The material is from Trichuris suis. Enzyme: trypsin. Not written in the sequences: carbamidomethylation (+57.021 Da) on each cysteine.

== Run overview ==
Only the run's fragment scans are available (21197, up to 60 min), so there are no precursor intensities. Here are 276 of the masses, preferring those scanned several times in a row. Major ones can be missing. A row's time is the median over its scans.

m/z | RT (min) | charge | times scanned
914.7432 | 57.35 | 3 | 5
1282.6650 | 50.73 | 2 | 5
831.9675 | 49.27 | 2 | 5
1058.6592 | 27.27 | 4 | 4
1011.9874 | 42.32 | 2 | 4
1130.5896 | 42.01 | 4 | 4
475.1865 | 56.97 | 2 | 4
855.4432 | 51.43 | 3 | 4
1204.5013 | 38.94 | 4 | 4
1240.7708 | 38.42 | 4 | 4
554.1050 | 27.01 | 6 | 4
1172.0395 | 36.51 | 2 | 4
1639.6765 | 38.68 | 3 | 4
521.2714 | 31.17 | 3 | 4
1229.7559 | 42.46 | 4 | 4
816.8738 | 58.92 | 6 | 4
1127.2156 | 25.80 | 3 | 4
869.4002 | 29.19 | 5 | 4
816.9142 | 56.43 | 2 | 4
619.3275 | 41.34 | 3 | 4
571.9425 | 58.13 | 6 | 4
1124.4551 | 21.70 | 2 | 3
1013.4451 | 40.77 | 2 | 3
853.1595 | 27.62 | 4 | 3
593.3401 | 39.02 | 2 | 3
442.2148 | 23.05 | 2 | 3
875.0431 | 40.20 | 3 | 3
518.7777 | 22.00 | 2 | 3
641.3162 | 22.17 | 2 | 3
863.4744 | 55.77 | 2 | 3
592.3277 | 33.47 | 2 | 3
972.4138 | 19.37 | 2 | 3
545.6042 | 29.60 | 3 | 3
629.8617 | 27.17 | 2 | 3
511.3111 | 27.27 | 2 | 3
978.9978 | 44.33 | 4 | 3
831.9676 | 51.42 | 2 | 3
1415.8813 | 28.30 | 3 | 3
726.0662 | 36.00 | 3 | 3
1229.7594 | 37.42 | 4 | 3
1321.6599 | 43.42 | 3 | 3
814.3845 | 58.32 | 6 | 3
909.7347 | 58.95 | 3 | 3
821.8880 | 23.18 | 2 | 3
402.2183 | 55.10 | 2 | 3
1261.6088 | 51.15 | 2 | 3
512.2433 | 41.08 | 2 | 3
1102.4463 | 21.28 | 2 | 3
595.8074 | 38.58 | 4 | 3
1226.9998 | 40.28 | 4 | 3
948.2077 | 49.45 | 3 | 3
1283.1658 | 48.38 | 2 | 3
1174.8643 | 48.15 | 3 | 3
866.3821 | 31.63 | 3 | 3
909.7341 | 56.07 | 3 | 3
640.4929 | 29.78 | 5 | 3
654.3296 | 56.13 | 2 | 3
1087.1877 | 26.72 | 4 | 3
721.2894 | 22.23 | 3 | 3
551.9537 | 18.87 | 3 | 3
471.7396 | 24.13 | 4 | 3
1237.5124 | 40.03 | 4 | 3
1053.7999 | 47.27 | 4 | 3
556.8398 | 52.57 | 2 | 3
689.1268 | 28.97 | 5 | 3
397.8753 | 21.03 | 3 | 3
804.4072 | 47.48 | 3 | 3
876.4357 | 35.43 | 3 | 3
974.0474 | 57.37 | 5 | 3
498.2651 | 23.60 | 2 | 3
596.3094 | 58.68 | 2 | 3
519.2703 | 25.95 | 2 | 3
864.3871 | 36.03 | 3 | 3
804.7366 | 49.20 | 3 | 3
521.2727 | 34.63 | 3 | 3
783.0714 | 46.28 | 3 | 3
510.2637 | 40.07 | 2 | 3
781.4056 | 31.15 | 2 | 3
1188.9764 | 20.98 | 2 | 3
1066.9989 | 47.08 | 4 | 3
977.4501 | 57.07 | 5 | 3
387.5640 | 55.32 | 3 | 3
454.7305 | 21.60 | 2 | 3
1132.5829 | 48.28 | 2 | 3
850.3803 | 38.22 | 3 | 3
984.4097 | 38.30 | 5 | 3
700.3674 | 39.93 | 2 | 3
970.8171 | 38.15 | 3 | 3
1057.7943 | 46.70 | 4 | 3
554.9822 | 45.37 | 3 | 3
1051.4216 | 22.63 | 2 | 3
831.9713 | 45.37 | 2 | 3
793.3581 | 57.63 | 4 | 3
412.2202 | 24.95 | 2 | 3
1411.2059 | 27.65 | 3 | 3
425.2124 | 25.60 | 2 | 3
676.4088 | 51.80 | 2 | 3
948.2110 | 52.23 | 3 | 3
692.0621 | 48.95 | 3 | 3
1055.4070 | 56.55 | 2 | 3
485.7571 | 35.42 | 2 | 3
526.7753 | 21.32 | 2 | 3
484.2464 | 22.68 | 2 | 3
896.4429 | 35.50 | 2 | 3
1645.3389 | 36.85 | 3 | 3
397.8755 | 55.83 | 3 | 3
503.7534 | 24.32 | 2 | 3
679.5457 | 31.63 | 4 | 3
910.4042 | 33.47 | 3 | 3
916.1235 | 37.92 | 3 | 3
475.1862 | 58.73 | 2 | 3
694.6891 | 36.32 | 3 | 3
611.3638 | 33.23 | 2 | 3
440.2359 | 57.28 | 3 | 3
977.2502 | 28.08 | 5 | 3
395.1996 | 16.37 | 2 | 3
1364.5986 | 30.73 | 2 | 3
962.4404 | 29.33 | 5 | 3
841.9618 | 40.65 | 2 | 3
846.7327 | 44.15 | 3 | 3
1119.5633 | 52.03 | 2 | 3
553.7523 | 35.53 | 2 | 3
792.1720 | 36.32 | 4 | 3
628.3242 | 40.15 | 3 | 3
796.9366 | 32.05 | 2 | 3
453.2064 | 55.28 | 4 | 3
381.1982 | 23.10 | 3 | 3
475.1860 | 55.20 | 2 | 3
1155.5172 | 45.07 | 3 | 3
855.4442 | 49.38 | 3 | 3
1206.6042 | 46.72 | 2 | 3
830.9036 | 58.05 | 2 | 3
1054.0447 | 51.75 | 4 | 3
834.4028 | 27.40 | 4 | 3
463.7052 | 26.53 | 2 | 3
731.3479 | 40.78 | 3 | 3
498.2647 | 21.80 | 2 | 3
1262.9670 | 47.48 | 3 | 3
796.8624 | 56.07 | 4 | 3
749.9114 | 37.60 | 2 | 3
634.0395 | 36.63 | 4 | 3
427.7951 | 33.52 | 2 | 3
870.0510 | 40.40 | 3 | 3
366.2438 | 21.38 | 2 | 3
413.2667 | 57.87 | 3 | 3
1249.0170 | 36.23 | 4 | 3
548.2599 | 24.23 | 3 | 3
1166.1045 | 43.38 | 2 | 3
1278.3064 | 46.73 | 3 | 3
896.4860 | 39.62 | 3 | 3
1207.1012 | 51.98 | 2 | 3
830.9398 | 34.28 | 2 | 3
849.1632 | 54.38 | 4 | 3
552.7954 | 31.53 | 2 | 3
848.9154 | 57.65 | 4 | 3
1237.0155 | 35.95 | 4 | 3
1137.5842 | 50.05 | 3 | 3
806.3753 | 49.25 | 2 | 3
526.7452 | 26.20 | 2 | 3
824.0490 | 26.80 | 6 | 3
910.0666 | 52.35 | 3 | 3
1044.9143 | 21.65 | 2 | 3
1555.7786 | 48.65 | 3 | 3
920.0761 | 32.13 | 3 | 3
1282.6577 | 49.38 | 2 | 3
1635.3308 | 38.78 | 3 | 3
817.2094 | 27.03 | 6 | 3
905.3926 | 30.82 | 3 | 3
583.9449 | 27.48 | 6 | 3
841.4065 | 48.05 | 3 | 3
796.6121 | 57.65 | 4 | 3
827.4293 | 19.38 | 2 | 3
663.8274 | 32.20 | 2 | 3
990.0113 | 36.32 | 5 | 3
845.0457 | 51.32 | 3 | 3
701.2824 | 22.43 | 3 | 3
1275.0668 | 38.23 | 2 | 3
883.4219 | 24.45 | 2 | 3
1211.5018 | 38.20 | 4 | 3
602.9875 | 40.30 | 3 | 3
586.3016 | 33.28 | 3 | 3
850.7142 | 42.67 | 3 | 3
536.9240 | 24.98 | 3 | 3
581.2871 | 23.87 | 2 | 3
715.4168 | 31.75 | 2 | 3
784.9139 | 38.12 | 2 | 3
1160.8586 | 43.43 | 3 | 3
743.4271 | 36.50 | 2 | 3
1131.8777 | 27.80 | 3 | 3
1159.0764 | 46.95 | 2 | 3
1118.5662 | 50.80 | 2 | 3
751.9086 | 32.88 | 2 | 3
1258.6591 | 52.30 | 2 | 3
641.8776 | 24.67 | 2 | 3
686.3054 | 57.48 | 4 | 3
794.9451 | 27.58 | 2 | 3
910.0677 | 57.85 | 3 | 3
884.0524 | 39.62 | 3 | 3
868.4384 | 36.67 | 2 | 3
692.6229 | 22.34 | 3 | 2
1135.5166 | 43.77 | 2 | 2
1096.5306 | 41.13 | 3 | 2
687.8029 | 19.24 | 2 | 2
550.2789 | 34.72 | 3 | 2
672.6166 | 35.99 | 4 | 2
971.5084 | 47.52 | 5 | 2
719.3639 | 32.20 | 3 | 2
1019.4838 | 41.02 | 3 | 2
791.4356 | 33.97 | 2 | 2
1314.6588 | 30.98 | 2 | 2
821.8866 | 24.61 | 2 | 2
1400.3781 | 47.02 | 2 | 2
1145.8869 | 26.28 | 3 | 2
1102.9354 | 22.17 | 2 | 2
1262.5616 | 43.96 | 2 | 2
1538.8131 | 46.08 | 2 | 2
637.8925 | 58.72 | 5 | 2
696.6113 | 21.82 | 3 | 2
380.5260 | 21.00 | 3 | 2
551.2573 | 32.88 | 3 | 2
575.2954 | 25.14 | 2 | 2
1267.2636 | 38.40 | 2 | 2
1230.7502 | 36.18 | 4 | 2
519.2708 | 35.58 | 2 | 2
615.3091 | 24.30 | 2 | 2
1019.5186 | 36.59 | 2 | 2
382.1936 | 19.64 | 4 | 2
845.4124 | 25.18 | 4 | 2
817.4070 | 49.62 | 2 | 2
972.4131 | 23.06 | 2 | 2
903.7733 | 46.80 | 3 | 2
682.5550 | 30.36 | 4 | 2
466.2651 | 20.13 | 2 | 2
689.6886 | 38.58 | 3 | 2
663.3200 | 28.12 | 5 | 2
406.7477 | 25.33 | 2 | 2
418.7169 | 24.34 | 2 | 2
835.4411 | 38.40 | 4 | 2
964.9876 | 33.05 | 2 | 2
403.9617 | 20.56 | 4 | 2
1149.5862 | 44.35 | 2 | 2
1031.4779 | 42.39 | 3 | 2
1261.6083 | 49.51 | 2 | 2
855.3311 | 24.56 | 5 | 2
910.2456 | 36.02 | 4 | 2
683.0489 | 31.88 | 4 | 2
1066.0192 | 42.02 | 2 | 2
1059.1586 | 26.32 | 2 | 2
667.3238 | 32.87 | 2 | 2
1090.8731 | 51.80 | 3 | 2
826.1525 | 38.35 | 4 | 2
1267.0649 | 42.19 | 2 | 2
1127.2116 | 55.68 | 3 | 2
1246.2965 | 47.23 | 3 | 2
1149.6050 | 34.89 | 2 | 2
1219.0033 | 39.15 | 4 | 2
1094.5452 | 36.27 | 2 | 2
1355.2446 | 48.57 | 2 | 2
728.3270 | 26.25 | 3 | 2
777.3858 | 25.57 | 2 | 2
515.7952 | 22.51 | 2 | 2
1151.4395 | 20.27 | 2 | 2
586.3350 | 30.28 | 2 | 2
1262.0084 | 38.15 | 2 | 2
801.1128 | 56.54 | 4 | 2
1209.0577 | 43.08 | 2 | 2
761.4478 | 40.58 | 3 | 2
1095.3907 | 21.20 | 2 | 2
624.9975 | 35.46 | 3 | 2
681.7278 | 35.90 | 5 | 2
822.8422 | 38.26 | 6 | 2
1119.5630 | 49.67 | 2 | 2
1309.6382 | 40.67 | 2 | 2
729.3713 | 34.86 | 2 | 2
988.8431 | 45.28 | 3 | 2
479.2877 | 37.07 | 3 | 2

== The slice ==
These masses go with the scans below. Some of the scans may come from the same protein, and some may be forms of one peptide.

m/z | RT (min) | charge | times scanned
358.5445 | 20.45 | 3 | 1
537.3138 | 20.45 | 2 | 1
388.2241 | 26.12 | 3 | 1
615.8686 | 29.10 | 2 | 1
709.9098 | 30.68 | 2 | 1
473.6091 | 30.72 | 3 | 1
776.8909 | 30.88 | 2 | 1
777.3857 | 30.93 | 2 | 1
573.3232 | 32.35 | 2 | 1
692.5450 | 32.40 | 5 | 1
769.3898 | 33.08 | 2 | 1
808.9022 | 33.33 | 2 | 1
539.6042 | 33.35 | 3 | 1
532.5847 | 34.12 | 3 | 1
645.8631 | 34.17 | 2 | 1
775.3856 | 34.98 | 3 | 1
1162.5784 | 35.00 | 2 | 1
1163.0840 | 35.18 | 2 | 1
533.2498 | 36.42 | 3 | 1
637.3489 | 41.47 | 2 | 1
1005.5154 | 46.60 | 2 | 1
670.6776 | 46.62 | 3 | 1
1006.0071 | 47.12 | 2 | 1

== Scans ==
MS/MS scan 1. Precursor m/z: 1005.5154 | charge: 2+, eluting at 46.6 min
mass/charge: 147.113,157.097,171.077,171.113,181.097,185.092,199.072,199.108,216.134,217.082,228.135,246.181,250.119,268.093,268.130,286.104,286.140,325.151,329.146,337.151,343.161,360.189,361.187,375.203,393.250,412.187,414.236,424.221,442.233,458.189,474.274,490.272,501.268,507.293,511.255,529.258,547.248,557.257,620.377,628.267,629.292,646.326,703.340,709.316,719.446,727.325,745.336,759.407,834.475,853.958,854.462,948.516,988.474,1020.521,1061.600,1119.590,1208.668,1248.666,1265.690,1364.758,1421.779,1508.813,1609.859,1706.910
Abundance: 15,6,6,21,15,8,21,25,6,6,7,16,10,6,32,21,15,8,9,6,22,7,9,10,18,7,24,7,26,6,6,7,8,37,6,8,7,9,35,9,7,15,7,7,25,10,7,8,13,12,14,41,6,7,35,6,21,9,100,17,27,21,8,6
Candidates, best first: {"DTSPTSGVGFINDVLNFVK": "99%"}
Source protein: phosphoglycerate mutase (2,3-diphosphoglycerate-independent) (M513_06994, A0A085M4K3)
Peak assignments:
y1 147.113
internal-GV 157.097
internal-PT-CO 171.113
internal-PT-H2O 181.097
internal-SP 185.092
b2-H2O 199.072
internal-PT 199.108
b2 217.082
internal-IN 228.135
y2 246.181
internal-TSP-H2O 268.130
b3-H2O 286.104
internal-TSP 286.140
internal-NDV 329.146
internal-IND 343.161
internal-NFV 361.187
internal-FIN 375.203
y3 393.250
internal-INDV 442.233
internal-VLNF 474.274
y4 507.293
y5 620.377
y6 719.446
b8-H2O 727.325
b8 745.336
y7 834.475
y16 2+ 853.958
y16 2+ 13C 854.462
y8 948.516
y9 1061.600
y10 1208.668
y11-NH3 1248.666
y11 1265.690
y12 1364.758
y13 1421.779
y14 1508.813
y15 1609.859
y16 1706.910

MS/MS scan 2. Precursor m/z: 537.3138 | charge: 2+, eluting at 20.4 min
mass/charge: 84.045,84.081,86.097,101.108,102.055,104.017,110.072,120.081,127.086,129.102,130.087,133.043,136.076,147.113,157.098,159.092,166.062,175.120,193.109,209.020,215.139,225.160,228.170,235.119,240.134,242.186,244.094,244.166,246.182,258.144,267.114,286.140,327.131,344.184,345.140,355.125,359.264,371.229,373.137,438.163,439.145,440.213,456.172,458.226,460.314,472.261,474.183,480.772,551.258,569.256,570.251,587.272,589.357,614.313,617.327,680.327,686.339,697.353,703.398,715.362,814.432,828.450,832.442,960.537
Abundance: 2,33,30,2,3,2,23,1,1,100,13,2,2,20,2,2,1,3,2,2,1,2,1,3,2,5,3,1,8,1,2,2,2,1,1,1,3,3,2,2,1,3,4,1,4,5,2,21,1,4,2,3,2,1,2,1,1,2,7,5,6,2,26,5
Candidates, best first: {"IKENETLVK": "99%"}
Source protein: phosphoglycerate mutase (2,3-diphosphoglycerate-independent) (M513_06994, A0A085M4K3)
Peak assignments:
E-H2O immonium 84.045
K-NH3 immonium 84.081
L/I immonium 86.097
K immonium 101.108
E immonium 102.055
y1-H2O 129.102
y1-NH3 130.087
y1 147.113
internal-TL 215.139
b2-NH3 225.160
y2-H2O 228.170
internal-KE-H2O 240.134
b2 242.186
internal-EN 244.094
y2 246.182
internal-KE 258.144
internal-NET-H2O 327.131
internal-ETL 344.184
internal-NET 345.140
internal-ENE-H2O 355.125
y3 359.264
b3 371.229
internal-ENE 373.137
internal-NETL 458.226
y4 460.314
y8-NH3 2+ 472.261
internal-ENET 474.183
y8 2+ 480.772
y5 589.357
b5 614.313
b6-H2O 697.353
y6 703.398
b6 715.362
y7-H2O 814.432
b7 828.450
y7 832.442
y8 960.537

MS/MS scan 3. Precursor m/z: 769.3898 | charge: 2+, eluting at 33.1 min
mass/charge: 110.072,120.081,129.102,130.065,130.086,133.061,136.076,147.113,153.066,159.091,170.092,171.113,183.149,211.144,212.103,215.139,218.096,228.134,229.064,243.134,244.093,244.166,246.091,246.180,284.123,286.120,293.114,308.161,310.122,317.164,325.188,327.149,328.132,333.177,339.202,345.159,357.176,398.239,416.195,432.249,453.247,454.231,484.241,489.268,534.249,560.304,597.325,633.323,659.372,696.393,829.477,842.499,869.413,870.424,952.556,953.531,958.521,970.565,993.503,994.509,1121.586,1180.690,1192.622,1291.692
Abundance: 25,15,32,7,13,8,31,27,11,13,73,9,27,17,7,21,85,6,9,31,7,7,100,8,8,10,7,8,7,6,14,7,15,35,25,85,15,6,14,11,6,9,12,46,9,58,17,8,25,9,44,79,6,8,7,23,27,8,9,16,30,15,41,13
Candidates, best first: {"NMVAYEGLVAGVGEK picked at isotope +1": "99%"}
Source protein: phosphoglycerate mutase (2,3-diphosphoglycerate-independent) (M513_06994, A0A085M4K3)
Peak assignments:
y1-H2O 129.102
y1-NH3 130.086
Y immonium 136.076
y1 147.113
internal-VA 171.113
a2 218.096
internal-VAG 228.134
b2-NH3 229.064
b2 246.091
internal-YE 293.114
a3 317.164
b3-H2O 327.149
b3-NH3 328.132
y3 333.177
b3 345.159
b4 416.195
y4 432.249
y5 489.268
y6 560.304
y7 659.372
y9 829.477
y10 958.521
y11 1121.586
y12 1192.622
y13 1291.692

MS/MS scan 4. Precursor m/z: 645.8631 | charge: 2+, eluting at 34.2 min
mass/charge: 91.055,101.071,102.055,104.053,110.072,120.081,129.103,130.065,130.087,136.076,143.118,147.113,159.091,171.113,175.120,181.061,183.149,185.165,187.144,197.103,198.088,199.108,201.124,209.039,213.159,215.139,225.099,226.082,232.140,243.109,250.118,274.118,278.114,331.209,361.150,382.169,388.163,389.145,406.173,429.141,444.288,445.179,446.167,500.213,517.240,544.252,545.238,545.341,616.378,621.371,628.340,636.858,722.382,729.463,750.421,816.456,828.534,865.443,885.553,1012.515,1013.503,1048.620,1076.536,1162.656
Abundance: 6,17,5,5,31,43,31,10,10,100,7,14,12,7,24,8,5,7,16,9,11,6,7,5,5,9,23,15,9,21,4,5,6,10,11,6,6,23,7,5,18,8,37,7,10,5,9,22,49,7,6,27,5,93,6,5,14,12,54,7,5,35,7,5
Candidates, best first: {"QNYGVLATIVGR": "99%"}
Source protein: phosphoglycerate mutase (2,3-diphosphoglycerate-independent) (M513_06994, A0A085M4K3)
Peak assignments:
a1 101.071
Y immonium 136.076
y1 175.120
internal-VL-CO 185.165
internal-TI-CO 187.144
internal-VL 213.159
internal-TI 215.139
b2-H2O 225.099
b2-NH3 226.082
y2 232.140
b2 243.109
y3 331.209
b3-H2O 388.163
b3-NH3 389.145
b3 406.173
b4-H2O 445.179
b4-NH3 446.167
b5-H2O 544.252
b5-NH3 545.238
y5 545.341
y6 616.378
prec-H2O 2+ 636.858
y7 729.463
y8 828.534
y9 885.553
y10 1048.620
y11 1162.656
Further peaks fit a co-eluting peptide: GGYFDEYGIIR (2+), giving b3 278.114, y5 621.371, y6 750.421, y7 865.443, y8 1012.515

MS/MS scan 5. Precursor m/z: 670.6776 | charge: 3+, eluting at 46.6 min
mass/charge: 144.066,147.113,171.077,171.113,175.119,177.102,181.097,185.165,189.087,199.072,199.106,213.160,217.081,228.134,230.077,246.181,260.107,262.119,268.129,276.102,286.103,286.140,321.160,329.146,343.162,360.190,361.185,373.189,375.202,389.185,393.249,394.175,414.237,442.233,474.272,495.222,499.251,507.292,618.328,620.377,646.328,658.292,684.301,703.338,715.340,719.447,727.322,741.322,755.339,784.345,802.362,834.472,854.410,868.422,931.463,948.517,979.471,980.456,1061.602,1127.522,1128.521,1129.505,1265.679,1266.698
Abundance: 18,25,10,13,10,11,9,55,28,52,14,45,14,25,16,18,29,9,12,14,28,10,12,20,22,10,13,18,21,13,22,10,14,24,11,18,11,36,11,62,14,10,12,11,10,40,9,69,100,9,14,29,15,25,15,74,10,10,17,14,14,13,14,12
Same neutral mass as scan 1, at another charge and at about the same time. Shared peaks include that scan's y3, y4, y5, y6, y7, y8, y9 and y11.
Candidates, best first: {"DTSPTSGVGFINDVLNFVK": "99%"}
Source protein: phosphoglycerate mutase (2,3-diphosphoglycerate-independent) (M513_06994, A0A085M4K3)
Peak assignments:
y1 147.113
a2 189.087
b2-H2O 199.072
b2 217.081
y2 246.181
internal-TSP-H2O 268.129
b3-H2O 286.103
internal-TSP 286.140
internal-NDV 329.146
internal-IND 343.162
internal-NFV 361.185
internal-FIN 375.202
y3 393.249
internal-INDV 442.233
internal-VLNF 474.272
internal-PTSGVG 499.251
y4 507.292
y5 620.377
y6 719.447
b8-H2O 727.322
b9-H2O 784.345
b9 802.362
y7 834.472
y8 948.517
y9 1061.602
y11 1265.679
Further peaks fit a co-eluting peptide: VLM[Oxidation]QLPYSSCK (2+), giving b2 213.160, y3 394.175, y6 741.322, y7 854.410, y9 1129.505

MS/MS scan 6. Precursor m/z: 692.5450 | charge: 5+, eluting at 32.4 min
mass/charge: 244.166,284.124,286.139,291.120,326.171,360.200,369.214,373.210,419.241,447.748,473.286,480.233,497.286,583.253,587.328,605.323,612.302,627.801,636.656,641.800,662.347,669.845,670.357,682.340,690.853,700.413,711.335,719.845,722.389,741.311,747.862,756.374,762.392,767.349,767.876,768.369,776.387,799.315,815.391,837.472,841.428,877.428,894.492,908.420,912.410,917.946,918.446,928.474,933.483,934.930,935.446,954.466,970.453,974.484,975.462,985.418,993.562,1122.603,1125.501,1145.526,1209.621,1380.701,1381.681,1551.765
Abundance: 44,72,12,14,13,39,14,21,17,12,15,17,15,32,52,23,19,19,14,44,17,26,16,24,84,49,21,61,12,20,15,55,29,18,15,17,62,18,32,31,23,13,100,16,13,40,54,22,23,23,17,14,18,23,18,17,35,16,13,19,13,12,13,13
Candidates, best first: {"GNHSELEAHGLHVGLPEGLMGNSEVGHLNIGAGR": "99%"}
Source protein: phosphoglycerate mutase (2,3-diphosphoglycerate-independent) (M513_06994, A0A085M4K3)
Peak assignments:
internal-PEG 284.124
internal-EVG 286.139
b3-H2O 291.120
y4 360.200
y8 2+ 419.241
y9 2+ 447.748
y5 473.286
b14 3+ 480.233
y10 2+ 497.286
y6 587.328
y12 2+ 605.323
b18 3+ 612.302
y19 3+ 636.656
b12 2+ 641.800
y13 2+ 662.347
y14 2+ 690.853
y7 700.413
b14-NH3 2+ 711.335
b14 2+ 719.845
y15-NH3 2+ 747.862
y15 2+ 756.374
b15-NH3 2+ 767.876
b15 2+ 776.387
y8 837.472
y17 2+ 841.428
y9 894.492
b18 2+ 917.946
b18 2+ 13C 918.446
y19 2+ 954.466
b19 2+ 974.484
y10 993.562
y11 1122.603
b11 1145.526
y14 1380.701
b15 1551.765

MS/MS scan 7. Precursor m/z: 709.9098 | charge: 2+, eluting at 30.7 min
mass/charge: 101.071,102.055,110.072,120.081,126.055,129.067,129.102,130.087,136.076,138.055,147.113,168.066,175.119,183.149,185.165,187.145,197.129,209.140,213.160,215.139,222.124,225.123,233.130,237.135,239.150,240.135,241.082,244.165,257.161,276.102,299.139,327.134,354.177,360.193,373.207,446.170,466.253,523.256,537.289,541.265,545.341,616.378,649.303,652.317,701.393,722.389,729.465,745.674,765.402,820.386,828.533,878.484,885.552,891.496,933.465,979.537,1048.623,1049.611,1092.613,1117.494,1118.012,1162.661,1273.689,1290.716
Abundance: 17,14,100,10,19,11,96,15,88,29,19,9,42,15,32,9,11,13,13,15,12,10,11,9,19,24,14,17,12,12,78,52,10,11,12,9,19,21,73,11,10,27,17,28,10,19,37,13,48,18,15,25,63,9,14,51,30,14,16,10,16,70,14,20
Relative to scan 4, the neutral mass is about 128.09 Da heavier. Recurring here: that scan's y1, y5, y6, y7, y8, y9, y10 and y11.
Candidates, best first: {"KQNYGVLATIVGR": "99%"}
Source protein: phosphoglycerate mutase (2,3-diphosphoglycerate-independent) (M513_06994, A0A085M4K3)
Peak assignments:
Q immonium 101.071
Y immonium 136.076
y1 175.119
b2-H2O 239.150
b2-NH3 240.135
b2 257.161
b3-NH3 354.177
y5 545.341
y6 616.378
prec-NH3 2+ 701.393
y7 729.465
y8 828.533
y9 885.552
y10 1048.623
y11 1162.661
y12-NH3 1273.689
y12 1290.716

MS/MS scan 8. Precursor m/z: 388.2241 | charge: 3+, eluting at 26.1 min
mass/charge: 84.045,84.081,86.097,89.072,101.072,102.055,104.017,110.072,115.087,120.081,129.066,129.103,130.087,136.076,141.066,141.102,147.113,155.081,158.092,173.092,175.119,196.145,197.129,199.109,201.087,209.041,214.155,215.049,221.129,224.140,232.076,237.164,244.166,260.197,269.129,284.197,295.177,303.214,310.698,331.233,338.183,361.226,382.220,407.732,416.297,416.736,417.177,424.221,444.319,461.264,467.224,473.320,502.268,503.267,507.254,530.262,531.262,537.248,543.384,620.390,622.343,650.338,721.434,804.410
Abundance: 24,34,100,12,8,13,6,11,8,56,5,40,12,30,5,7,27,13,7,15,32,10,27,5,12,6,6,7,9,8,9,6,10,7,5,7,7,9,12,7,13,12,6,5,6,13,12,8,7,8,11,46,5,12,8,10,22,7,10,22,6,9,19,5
Candidates, best first: {"QLAETFGLKR": "99%"}
Source protein: phosphoglycerate mutase (2,3-diphosphoglycerate-independent) (M513_06994, A0A085M4K3)
Peak assignments:
E-H2O immonium 84.045
K-NH3 immonium 84.081
L/I immonium 86.097
a1 101.072
E immonium 102.055
F immonium 120.081
y1-NH3 158.092
internal-AE-CO 173.092
y1 175.119
internal-AE 201.087
a2 214.155
b2-H2O 224.140
y4 2+ 237.164
b3-H2O 295.177
y2 303.214
y5 2+ 310.698
y6 2+ 361.226
prec-H2O 3+ 382.220
y3 416.297
y7-H2O 2+ 416.736
b4-H2O 424.221
y8 2+ 461.264
y4 473.320
y5 620.390
y6 721.434

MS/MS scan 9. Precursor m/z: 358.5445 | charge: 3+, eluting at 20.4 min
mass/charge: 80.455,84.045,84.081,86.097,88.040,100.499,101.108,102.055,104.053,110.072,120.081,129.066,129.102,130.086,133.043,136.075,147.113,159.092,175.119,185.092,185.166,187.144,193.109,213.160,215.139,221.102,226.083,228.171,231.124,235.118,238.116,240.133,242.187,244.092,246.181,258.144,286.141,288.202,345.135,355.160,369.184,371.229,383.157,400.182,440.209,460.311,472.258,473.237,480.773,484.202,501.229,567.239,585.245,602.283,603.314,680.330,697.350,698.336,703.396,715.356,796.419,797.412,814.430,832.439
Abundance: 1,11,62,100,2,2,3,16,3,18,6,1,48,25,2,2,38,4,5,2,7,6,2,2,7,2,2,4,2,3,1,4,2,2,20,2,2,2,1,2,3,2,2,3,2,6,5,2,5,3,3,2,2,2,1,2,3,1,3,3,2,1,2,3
The same neutral mass as scan 2, at another charge and at about the same time. The peaks in common include that scan's b3, b6, y1, y2, y4, y6, y7 and y8 2+.
Candidates, best first: {"IKENETLVK": "99%"}
Source protein: phosphoglycerate mutase (2,3-diphosphoglycerate-independent) (M513_06994, A0A085M4K3)
Peak assignments:
E-H2O immonium 84.045
K-NH3 immonium 84.081
L/I immonium 86.097
K immonium 101.108
E immonium 102.055
y1-H2O 129.102
y1-NH3 130.086
y1 147.113
internal-LV-CO 185.166
internal-TL-CO 187.144
internal-LV 213.160
internal-TL 215.139
internal-EN-H2O 226.083
y2-H2O 228.171
internal-KE-H2O 240.133
b2 242.187
internal-EN 244.092
y2 246.181
internal-KE 258.144
b3 371.229
y4 460.311
y8-NH3 2+ 472.258
y8 2+ 480.773
internal-KENE 501.229
b6-H2O 697.350
b6-NH3 698.336
y6 703.396
b6 715.356
y7-H2O 814.430
y7 832.439

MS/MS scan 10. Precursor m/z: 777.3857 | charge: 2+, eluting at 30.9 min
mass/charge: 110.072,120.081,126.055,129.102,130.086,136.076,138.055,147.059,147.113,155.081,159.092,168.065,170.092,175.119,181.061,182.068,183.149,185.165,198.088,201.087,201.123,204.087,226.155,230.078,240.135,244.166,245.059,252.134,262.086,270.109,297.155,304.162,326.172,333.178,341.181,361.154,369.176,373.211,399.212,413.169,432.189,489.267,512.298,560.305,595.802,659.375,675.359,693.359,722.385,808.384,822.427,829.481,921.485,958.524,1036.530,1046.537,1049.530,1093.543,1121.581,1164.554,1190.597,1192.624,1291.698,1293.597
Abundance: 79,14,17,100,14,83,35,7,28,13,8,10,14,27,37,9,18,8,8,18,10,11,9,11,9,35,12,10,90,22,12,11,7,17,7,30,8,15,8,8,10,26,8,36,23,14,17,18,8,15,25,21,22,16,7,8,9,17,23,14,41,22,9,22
Candidates, best first: {"NM[Oxidation]VAYEGLVAGVGEK picked at isotope +1": "99%"}
Source protein: phosphoglycerate mutase (2,3-diphosphoglycerate-independent) (M513_06994, A0A085M4K3)
Peak assignments:
y1-H2O 129.102
y1-NH3 130.086
Y immonium 136.076
y1 147.113
b2-CH4SO 198.088
b2-NH3 245.059
b2 262.086
b3-CH4SO 297.155
y3 333.178
b3 361.154
b4 432.189
y5 489.267
y6 560.305
y7 659.375
y9 829.481
y10 958.524
y11 1121.581
y12 1192.624
y13 1291.698

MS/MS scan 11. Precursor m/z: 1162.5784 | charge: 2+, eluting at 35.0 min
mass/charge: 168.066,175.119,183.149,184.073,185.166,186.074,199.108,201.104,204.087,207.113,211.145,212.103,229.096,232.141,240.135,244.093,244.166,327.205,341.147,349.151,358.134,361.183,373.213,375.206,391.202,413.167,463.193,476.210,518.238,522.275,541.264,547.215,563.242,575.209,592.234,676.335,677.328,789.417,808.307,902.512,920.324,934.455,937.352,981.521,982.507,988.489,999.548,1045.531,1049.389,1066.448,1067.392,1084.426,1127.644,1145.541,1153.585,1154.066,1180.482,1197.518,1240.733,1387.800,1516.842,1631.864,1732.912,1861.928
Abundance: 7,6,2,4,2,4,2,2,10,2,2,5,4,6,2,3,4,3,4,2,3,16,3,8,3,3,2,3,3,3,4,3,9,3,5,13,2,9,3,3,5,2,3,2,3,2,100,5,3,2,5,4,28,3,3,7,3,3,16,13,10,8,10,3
Candidates, best first: {"YANNETDEFLKPIILSDEGR": "99%"}
Source protein: phosphoglycerate mutase (2,3-diphosphoglycerate-independent) (M513_06994, A0A085M4K3)
Peak assignments:
y1 175.119
internal-PI-CO 183.149
a2 207.113
internal-PI 211.145
y2 232.141
internal-NE 244.093
b3 349.151
internal-NNE 358.134
y3 361.183
b4 463.193
y4 476.210
y5 563.242
b5-NH3 575.209
b5 592.234
y6 676.335
y7 789.417
b7 808.307
b8-NH3 920.324
b8 937.352
y9-NH3 982.507
y17 2+ 988.489
y9 999.548
y18 2+ 1045.531
b9-NH3 1067.392
b9 1084.426
y10 1127.644
prec-H2O 2+ 1153.585
prec-NH3 2+ 1154.066
b10-NH3 1180.482
b10 1197.518
y11 1240.733
y12 1387.800
y13 1516.842
y14 1631.864
y15 1732.912

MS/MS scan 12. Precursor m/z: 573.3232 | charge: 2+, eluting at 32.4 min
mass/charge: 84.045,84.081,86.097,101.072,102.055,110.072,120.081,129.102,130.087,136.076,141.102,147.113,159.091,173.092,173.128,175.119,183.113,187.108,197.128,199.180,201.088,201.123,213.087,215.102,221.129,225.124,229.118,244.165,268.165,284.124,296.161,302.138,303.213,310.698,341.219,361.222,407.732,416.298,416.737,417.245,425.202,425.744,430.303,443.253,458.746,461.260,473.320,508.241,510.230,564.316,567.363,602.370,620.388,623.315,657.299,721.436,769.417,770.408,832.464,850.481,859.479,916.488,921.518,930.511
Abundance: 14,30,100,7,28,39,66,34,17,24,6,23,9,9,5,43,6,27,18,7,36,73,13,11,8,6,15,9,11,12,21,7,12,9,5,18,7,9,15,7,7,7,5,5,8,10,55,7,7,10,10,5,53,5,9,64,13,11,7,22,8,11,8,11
Compared with scan 8, the neutral mass is about 17.02 Da lighter. Recurring here: that scan's y2, y3, y4, y5, y5 2+, y6, y6 2+ and y8 2+.
Candidates, best first: {"[Gln->pyro-Glu]-QLAETFGLKR": "90%"}
Source protein: phosphoglycerate mutase (2,3-diphosphoglycerate-independent) (M513_06994, A0A085M4K3)
Peak assignments:
a1 84.045
K-NH3 immonium 84.081
L/I immonium 86.097
Q immonium 101.072
E immonium 102.055
F immonium 120.081
internal-AE-CO 173.092
y1 175.119
a2 197.128
internal-AE 201.088
b2 225.124
a3 268.165
b3 296.161
y2 303.213
y5 2+ 310.698
y6 2+ 361.222
y3 416.298
y7-H2O 2+ 416.737
b4 425.202
y7 2+ 425.744
y8 2+ 461.260
y4 473.320
b5-H2O 508.241
prec-H2O 2+ 564.316
y5 620.388
y6 721.436
y7-H2O 832.464
y7 850.481
y8 921.518
Further peaks fit a co-eluting peptide: DLFSDHGLLK (2+), giving y1 147.113, b2 229.118, y4 430.303, y5 567.363, y7 769.417, y8 916.488

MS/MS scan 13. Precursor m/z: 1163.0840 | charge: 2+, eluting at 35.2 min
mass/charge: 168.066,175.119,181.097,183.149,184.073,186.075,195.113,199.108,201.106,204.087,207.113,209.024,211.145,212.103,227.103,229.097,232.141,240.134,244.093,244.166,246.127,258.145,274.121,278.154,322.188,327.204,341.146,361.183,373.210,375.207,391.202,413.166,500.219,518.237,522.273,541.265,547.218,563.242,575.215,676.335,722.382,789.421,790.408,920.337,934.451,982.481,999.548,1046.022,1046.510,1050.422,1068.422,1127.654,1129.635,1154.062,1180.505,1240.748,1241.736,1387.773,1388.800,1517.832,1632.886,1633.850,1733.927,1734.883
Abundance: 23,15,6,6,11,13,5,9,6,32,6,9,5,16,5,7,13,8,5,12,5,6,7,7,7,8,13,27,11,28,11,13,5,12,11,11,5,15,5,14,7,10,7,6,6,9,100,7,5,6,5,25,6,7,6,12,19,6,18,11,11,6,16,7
Candidates, best first: {"YANNETDEFLKPIILSDEGR picked at isotope +1": "70%", "YANN[Deamidated]ETDEFLKPIILSDEGR": "20%", "YAN[Deamidated]NETDEFLKPIILSDEGR": "10%"}
A deamidated peptide is hard to tell from a heavier isotope of the unmodified one.
Source protein: phosphoglycerate mutase (2,3-diphosphoglycerate-independent) (M513_06994, A0A085M4K3)
Peak assignments (best match):
y1 175.119
a2 207.113
y2 232.141
y3 361.183
y5 563.242
b5-NH3 575.215
y6 676.335
y7 789.421
b8-NH3 920.337
b17 2+ 982.481
y9 999.548
y10 1127.654
prec-NH3 2+ 1154.062
y11 1240.748
y12 1387.773

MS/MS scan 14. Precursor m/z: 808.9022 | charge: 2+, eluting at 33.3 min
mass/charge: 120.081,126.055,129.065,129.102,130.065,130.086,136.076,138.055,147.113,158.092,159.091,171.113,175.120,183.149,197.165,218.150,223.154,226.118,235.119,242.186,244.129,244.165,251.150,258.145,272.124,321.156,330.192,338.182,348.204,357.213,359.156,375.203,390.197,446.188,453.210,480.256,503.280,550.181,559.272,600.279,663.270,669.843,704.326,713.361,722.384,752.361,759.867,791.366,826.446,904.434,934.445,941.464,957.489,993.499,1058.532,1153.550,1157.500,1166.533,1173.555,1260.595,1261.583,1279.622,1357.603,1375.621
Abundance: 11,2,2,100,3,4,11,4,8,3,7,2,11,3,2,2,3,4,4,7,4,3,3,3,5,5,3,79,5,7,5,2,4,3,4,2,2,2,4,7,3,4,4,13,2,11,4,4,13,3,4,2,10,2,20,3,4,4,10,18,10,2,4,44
Candidates, best first: {"IKDSDTMILFDYR": "99%"}
Source protein: phosphoglycerate mutase (2,3-diphosphoglycerate-independent) (M513_06994, A0A085M4K3)
Peak assignments:
F immonium 120.081
Y immonium 136.076
y1-NH3 158.092
y1 175.120
b2 242.186
internal-KD 244.129
y2-NH3 321.156
y2 338.182
b3 357.213
internal-KDSD 446.188
y3 453.210
b5 559.272
y4 600.279
y5 713.361
y12 2+ 752.361
b7 791.366
y6 826.446
b8 904.434
y7 957.489
y8 1058.532
y9 1173.555
y10 1260.595
b11 1279.622
y11-H2O 1357.603
y11 1375.621

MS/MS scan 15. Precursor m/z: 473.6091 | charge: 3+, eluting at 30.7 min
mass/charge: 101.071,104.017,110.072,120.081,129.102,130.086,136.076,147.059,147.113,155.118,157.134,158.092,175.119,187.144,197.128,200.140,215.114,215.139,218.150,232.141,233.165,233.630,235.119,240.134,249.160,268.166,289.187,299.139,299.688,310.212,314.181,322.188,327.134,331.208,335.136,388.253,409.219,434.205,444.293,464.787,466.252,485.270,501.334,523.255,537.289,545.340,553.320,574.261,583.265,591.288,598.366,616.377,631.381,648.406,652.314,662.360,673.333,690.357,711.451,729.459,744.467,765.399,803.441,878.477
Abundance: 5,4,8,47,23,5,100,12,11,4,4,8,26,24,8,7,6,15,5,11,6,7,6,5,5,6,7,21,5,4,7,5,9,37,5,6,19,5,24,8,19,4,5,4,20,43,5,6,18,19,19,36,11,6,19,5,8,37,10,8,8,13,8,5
Same neutral mass as scan 7, at another charge and at about the same time. Shared peaks include that scan's y1, y5, y6 and y7.
Candidates, best first: {"KQNYGVLATIVGR": "99%"}
Source protein: phosphoglycerate mutase (2,3-diphosphoglycerate-independent) (M513_06994, A0A085M4K3)
Peak assignments:
Q immonium 101.071
b2-H2O 2+ 120.081
Y immonium 136.076
y1-NH3 158.092
y1 175.119
internal-TI-CO 187.144
internal-TI-H2O 197.128
y2-NH3 215.114
internal-TI 215.139
y2 232.141
b2-NH3 240.134
y6-H2O 2+ 299.688
y3-NH3 314.181
y3 331.208
internal-NYG 335.136
internal-NYGV 434.205
y4 444.293
y5 545.340
b5-NH3 574.261
b5 591.288
y6-H2O 598.366
y6 616.377
a6 662.360
b6-NH3 673.333
b6 690.357
y7-H2O 711.451
y7 729.459
b7 803.441

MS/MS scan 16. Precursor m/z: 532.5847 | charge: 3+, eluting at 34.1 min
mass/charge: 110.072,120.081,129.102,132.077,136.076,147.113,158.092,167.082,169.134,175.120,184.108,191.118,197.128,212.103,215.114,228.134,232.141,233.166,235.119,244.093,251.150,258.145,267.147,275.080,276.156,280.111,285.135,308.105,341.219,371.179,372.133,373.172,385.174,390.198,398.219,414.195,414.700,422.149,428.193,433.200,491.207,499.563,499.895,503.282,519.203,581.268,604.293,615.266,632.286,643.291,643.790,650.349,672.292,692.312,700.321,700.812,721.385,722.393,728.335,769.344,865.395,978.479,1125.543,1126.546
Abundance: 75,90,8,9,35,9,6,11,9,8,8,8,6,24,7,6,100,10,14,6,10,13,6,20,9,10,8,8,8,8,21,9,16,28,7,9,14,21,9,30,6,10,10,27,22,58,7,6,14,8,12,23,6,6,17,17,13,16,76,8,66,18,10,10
Candidates, best first: {"VPNCFIHFFSDGR": "99%"}
Source protein: phosphoglycerate mutase (2,3-diphosphoglycerate-independent) (M513_06994, A0A085M4K3)
Peak assignments:
H immonium 110.072
F immonium 120.081
y1-NH3 158.092
a2 169.134
y1 175.120
internal-PN-CO 184.108
b2 197.128
internal-PN 212.103
y2-NH3 215.114
y2 232.141
internal-IH 251.150
internal-NC 275.080
internal-CF-CO 280.111
internal-HF 285.135
internal-CF 308.105
internal-PNC 372.133
internal-FIH 398.219
internal-NCF 422.149
y7 2+ 433.200
y12 3+ 499.563
y12 3+ 13C 499.895
internal-PNCF 519.203
y5 581.268
internal-PNCFI 632.286
y10 2+ 643.291
y10 2+ 13C 643.790
y11 2+ 700.321
y6 728.335
internal-PNCFIH 769.344
y7 865.395
y8 978.479
y9 1125.543
y9 13C 1126.546

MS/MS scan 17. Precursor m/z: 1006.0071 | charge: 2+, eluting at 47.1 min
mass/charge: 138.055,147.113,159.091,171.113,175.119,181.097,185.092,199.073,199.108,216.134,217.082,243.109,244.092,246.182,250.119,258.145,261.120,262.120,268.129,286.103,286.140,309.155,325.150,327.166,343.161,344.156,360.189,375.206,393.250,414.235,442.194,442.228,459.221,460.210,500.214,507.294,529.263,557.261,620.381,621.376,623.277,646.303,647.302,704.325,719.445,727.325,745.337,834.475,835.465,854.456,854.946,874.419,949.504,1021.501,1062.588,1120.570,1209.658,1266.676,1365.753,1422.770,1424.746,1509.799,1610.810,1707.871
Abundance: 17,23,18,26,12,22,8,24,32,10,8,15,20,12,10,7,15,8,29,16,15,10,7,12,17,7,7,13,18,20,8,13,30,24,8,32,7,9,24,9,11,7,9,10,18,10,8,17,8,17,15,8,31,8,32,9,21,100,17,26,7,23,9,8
Compared with scan 1, this peptide measures about 0.98 Da heavier. Shared peaks include that scan's b8, y1, y2, y3, y4, y5, y6 and y7. Moved by the same mass: that scan's y8 to 949.504, y9 to 1062.588, y10 to 1209.658, y11 to 1266.676, y12 to 1365.753.
Candidates, best first: {"DTSPTSGVGFIN[Deamidated]DVLNFVK": "98%"}
Source protein: phosphoglycerate mutase (2,3-diphosphoglycerate-independent) (M513_06994, A0A085M4K3)
Peak assignments:
y1 147.113
internal-PT-CO 171.113
internal-PT-H2O 181.097
internal-SP 185.092
b2-H2O 199.073
internal-PT 199.108
b2 217.082
y2 246.182
internal-NF 262.120
internal-TSP-H2O 268.129
b3-H2O 286.103
internal-TSP 286.140
internal-PTSG 343.161
internal-LNF 375.206
y3 393.250
internal-DVLN 442.228
y4 507.294
y5 620.381
y6 719.445
b8-H2O 727.325
b8 745.337
y7 834.475
y16 2+ 854.456
y8 949.504
y9 1062.588
y10 1209.658
y11 1266.676
y12 1365.753
y13 1422.770
y14 1509.799

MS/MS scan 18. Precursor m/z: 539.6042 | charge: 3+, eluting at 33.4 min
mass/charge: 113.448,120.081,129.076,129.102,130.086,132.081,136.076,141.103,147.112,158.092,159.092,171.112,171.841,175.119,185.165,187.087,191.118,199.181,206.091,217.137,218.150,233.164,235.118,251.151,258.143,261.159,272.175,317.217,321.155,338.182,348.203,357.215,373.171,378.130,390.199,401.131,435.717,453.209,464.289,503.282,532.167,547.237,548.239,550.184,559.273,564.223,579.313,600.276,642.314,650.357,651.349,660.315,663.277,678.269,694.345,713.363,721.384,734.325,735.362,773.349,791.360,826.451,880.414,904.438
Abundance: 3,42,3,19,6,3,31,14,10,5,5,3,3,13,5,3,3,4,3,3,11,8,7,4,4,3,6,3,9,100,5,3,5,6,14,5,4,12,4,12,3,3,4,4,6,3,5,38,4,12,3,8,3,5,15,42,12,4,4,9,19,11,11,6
The same neutral mass as scan 14, at another charge and at about the same time. Shared peaks include that scan's b7, b8, y1, y2, y3, y4, y5 and y6.
Candidates, best first: {"IKDSDTMILFDYR": "99%"}
Source protein: phosphoglycerate mutase (2,3-diphosphoglycerate-independent) (M513_06994, A0A085M4K3)
Peak assignments:
F immonium 120.081
Y immonium 136.076
y1-NH3 158.092
y1 175.119
internal-LF-CO 233.164
internal-LF 261.159
y2-NH3 321.155
y2 338.182
b3 357.215
y3 453.209
b5 559.273
y4 600.276
b6-H2O 642.314
b6 660.315
y5 713.363
b7-H2O 773.349
b7 791.360
y6 826.451
b8 904.438
Further peaks fit a co-eluting peptide: VLQERLWDDFVAK (3+), giving y1 147.112, y2 218.150, y3 317.217, y4 464.289, y5 579.313, y6 694.345, y7 880.414

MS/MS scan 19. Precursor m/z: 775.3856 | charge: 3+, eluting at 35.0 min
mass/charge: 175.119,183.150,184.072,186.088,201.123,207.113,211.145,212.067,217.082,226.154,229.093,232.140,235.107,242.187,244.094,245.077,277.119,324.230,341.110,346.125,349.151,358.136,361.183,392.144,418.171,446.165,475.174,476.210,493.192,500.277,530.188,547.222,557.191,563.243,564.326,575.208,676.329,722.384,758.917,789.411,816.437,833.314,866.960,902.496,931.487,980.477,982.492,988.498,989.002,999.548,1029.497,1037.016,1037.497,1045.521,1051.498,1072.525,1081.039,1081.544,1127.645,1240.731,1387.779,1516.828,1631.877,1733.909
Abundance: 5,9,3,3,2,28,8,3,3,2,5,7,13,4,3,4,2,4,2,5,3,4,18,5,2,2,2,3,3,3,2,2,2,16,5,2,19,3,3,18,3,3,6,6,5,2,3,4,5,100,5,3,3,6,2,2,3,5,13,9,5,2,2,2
The same neutral mass as scan 11, at another charge and at about the same time. Shared peaks include scan 11's y9, y10, y11, y12, y13, y14, y17 2+ and y18 2+.
Candidates, best first: {"YANNETDEFLKPIILSDEGR": "99%"}
Source protein: phosphoglycerate mutase (2,3-diphosphoglycerate-independent) (M513_06994, A0A085M4K3)
Peak assignments:
y1 175.119
internal-PI-CO 183.150
internal-AN 186.088
internal-LS 201.123
a2 207.113
internal-PI 211.145
internal-TD 217.082
internal-KP 226.154
internal-NN 229.093
y2 232.140
b2 235.107
internal-LK 242.187
internal-NE 244.094
internal-DE 245.077
internal-EF 277.119
internal-PII 324.230
internal-ETD 346.125
b3 349.151
internal-NNE 358.136
y3 361.183
internal-DEF 392.144
b4-NH3 446.165
y4 476.210
internal-TDEF 493.192
y9 2+ 500.277
y5 563.243
y10 2+ 564.326
b5-NH3 575.208
y6 676.329
y13 2+ 758.917
y7 789.411
y14 2+ 816.437
y15 2+ 866.960
y8 902.496
y16 2+ 931.487
b17 2+ 982.492
y17 2+ 988.498
y17 2+ 13C 989.002
y9 999.548
y18-NH3 2+ 1037.016
y18 2+ 1045.521
y19-NH3 2+ 1072.525
y19 2+ 1081.039
y19 2+ 13C 1081.544
y10 1127.645
y11 1240.731
y12 1387.779
y13 1516.828
y14 1631.877

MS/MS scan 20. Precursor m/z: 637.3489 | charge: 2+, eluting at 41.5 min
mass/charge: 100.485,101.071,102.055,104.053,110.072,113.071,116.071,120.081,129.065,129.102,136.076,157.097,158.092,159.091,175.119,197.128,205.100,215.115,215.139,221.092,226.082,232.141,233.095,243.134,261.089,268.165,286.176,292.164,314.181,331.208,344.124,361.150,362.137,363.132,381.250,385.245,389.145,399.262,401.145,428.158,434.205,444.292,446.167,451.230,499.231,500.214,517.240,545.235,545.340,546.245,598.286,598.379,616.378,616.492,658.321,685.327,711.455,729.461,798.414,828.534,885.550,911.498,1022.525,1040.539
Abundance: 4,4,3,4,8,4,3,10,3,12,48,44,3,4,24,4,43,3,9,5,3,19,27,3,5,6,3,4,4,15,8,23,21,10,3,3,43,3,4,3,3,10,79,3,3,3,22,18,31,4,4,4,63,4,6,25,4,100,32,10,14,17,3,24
Compared with scan 4, this peptide measures about 17.03 Da lighter. Recurring here: that scan's y1, y2, y3, y5, y6, y7, y8 and y9. Shifted by that mass: that scan's b2 to 226.082, b3 to 389.145.
Candidates, best first: {"[Gln->pyro-Glu]-QNYGVLATIVGR": "99%"}
Source protein: phosphoglycerate mutase (2,3-diphosphoglycerate-independent) (M513_06994, A0A085M4K3)
Peak assignments:
Q immonium 101.071
internal-GV-CO 129.102
Y immonium 136.076
internal-GV 157.097
y1-NH3 158.092
y1 175.119
internal-TI-H2O 197.128
y2-NH3 215.115
internal-TI 215.139
internal-YG 221.092
b2 226.082
y2 232.141
internal-LAT-H2O 268.165
internal-LAT 286.176
y3-NH3 314.181
y3 331.208
a3 361.150
internal-VLAT 385.245
b3 389.145
internal-LATI 399.262
b4-H2O 428.158
internal-NYGV 434.205
y4 444.292
b4 446.167
a5 517.240
b5 545.235
y5 545.340
y6 616.378
b6 658.321
y7-H2O 711.455
y7 729.461
y8 828.534
y9 885.550
Further peaks fit a co-eluting peptide: TMEILSFFER (2+), giving b2 233.095, b3 362.137, y3 451.230, y5 685.327, y6 798.414, y7 911.498, y8 1040.539

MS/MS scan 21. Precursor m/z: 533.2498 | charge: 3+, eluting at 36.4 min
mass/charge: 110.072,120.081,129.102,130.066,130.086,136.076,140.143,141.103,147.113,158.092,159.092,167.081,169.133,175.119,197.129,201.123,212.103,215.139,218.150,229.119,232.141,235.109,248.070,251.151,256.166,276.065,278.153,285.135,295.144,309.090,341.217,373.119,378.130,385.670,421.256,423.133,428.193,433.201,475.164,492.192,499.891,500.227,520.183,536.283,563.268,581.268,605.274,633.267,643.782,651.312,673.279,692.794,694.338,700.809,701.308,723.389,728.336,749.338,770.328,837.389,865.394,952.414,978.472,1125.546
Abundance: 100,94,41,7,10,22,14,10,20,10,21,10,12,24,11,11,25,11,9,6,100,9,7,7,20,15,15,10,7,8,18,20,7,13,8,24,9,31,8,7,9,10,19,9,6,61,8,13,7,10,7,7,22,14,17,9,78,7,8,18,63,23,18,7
Candidates, best first: {"VPN[Deamidated]CFIHFFSDGR picked at isotope +1": "90%"}
Source protein: phosphoglycerate mutase (2,3-diphosphoglycerate-independent) (M513_06994, A0A085M4K3)
Peak assignments:
H immonium 110.072
F immonium 120.081
y1-NH3 158.092
a2 169.133
y1 175.119
b2 197.129
y2 232.141
internal-FS 235.109
internal-N[Deamidated]C-CO 248.070
internal-IH 251.151
internal-N[Deamidated]C 276.065
internal-HF 285.135
internal-FF 295.144
internal-PN[Deamidated]C 373.119
internal-N[Deamidated]CF 423.133
y7 2+ 433.201
y12 3+ 499.891
b8-NH3 2+ 500.227
internal-PN[Deamidated]CF 520.183
y5 581.268
internal-PN[Deamidated]CFI 633.267
y11 2+ 700.809
y11 2+ 13C 701.308
y6 728.336
y12 2+ 749.338
internal-PN[Deamidated]CFIH 770.328
y7 865.394
y8 978.472
y9 1125.546

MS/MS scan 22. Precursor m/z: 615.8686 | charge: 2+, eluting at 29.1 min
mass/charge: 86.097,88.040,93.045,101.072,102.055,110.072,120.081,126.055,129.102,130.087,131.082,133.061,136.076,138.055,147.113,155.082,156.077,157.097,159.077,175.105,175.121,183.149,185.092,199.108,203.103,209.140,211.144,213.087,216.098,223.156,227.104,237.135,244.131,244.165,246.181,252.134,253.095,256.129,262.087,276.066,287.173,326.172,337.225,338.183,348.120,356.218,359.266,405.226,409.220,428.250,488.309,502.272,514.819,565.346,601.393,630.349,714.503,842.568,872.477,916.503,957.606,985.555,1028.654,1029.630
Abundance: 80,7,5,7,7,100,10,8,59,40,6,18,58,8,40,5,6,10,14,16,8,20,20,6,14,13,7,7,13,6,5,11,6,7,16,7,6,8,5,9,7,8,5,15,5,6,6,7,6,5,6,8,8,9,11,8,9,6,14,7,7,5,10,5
Candidates, best first: {"TTADKIIEIVK": "99%"}
Source protein: phosphoglycerate mutase (2,3-diphosphoglycerate-independent) (M513_06994, A0A085M4K3)
Peak assignments:
L/I immonium 86.097
D immonium 88.040
E immonium 102.055
y1-H2O 129.102
y1-NH3 130.087
y1 147.113
a2 175.105
b2-H2O 185.092
b2 203.103
y2 246.181
b3-H2O 256.129
internal-IIE 356.218
y3 359.266
internal-ADKI 428.250
y4 488.309
y9 2+ 514.819
y10 2+ 565.346
y5 601.393
b6 630.349
y7 842.568
b8 872.477
y8 957.606
b9 985.555

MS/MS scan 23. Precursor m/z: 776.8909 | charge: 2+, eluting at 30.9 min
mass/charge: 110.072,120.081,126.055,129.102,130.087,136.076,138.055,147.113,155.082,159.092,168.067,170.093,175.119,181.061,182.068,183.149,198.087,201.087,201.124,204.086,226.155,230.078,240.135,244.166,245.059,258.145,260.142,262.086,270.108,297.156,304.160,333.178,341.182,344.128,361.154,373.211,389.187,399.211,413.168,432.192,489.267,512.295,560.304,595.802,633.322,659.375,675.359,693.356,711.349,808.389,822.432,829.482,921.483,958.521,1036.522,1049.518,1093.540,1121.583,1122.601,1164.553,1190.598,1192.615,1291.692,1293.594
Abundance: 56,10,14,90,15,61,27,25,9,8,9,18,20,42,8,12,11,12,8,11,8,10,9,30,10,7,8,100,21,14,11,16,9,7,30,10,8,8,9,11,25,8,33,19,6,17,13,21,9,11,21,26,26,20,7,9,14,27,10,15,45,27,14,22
Candidates, best first: {"NM[Oxidation]VAYEGLVAGVGEK": "99%"}
Source protein: phosphoglycerate mutase (2,3-diphosphoglycerate-independent) (M513_06994, A0A085M4K3)
Peak assignments:
y1-H2O 129.102
y1-NH3 130.087
Y immonium 136.076
y1 147.113
b2-CH4SO 198.087
b2-NH3 245.059
y2-H2O 258.145
b2 262.086
b3-CH4SO 297.156
y3 333.178
b3-NH3 344.128
b3 361.154
b4 432.192
y5 489.267
y6 560.304
y7 659.375
y14-NH3 2+ 711.349
y9 829.482
y10 958.521
y11 1121.583
y12 1192.615
y13 1291.692

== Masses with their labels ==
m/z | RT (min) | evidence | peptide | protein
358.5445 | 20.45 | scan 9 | IKENETLVK | phosphoglycerate mutase (2,3-diphosphoglycerate-independent) (A0A085M4K3)
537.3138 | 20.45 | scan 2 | IKENETLVK | phosphoglycerate mutase (2,3-diphosphoglycerate-independent) (A0A085M4K3)
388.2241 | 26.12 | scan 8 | QLAETFGLKR | phosphoglycerate mutase (2,3-diphosphoglycerate-independent) (A0A085M4K3)
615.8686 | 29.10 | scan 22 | TTADKIIEIVK | phosphoglycerate mutase (2,3-diphosphoglycerate-independent) (A0A085M4K3)
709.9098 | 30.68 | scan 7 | KQNYGVLATIVGR | phosphoglycerate mutase (2,3-diphosphoglycerate-independent) (A0A085M4K3)
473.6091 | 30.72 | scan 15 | KQNYGVLATIVGR | phosphoglycerate mutase (2,3-diphosphoglycerate-independent) (A0A085M4K3)
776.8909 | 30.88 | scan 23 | NM[Oxidation]VAYEGLVAGVGEK | phosphoglycerate mutase (2,3-diphosphoglycerate-independent) (A0A085M4K3)
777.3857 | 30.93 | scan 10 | NM[Oxidation]VAYEGLVAGVGEK picked at isotope +1 | phosphoglycerate mutase (2,3-diphosphoglycerate-independent) (A0A085M4K3)
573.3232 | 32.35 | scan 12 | [Gln->pyro-Glu]-QLAETFGLKR | phosphoglycerate mutase (2,3-diphosphoglycerate-independent) (A0A085M4K3)
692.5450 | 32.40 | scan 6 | GNHSELEAHGLHVGLPEGLMGNSEVGHLNIGAGR | phosphoglycerate mutase (2,3-diphosphoglycerate-independent) (A0A085M4K3)
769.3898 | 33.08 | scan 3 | NMVAYEGLVAGVGEK picked at isotope +1 | phosphoglycerate mutase (2,3-diphosphoglycerate-independent) (A0A085M4K3)
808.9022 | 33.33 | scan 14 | IKDSDTMILFDYR | phosphoglycerate mutase (2,3-diphosphoglycerate-independent) (A0A085M4K3)
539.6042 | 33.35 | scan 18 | IKDSDTMILFDYR | phosphoglycerate mutase (2,3-diphosphoglycerate-independent) (A0A085M4K3)
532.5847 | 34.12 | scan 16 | VPNCFIHFFSDGR | phosphoglycerate mutase (2,3-diphosphoglycerate-independent) (A0A085M4K3)
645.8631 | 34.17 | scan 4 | QNYGVLATIVGR | phosphoglycerate mutase (2,3-diphosphoglycerate-independent) (A0A085M4K3)
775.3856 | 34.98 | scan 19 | YANNETDEFLKPIILSDEGR | phosphoglycerate mutase (2,3-diphosphoglycerate-independent) (A0A085M4K3)
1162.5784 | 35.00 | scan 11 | YANNETDEFLKPIILSDEGR | phosphoglycerate mutase (2,3-diphosphoglycerate-independent) (A0A085M4K3)
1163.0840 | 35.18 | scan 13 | YANNETDEFLKPIILSDEGR picked at isotope +1 (uncertain) | phosphoglycerate mutase (2,3-diphosphoglycerate-independent) (A0A085M4K3)
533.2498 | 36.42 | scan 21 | VPN[Deamidated]CFIHFFSDGR picked at isotope +1 | phosphoglycerate mutase (2,3-diphosphoglycerate-independent) (A0A085M4K3)
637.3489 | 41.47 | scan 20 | [Gln->pyro-Glu]-QNYGVLATIVGR | phosphoglycerate mutase (2,3-diphosphoglycerate-independent) (A0A085M4K3)
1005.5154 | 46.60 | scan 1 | DTSPTSGVGFINDVLNFVK | phosphoglycerate mutase (2,3-diphosphoglycerate-independent) (A0A085M4K3)
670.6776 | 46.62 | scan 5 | DTSPTSGVGFINDVLNFVK | phosphoglycerate mutase (2,3-diphosphoglycerate-independent) (A0A085M4K3)
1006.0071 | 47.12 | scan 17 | DTSPTSGVGFIN[Deamidated]DVLNFVK | phosphoglycerate mutase (2,3-diphosphoglycerate-independent) (A0A085M4K3)

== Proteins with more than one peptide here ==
- Scans 1, 2, 3, 4, 5, 6, 7, 8, 9, 10, 11, 12, 13, 14, 15, 16, 17, 18, 19, 20, 21, 22 and 23: 11 peptides of phosphoglycerate mutase (2,3-diphosphoglycerate-independent) (M513_06994, A0A085M4K3). These scans cover residues 41-74, 92-100, 158-202, 215-240, 243-275 and 281-290 of its 526 residues.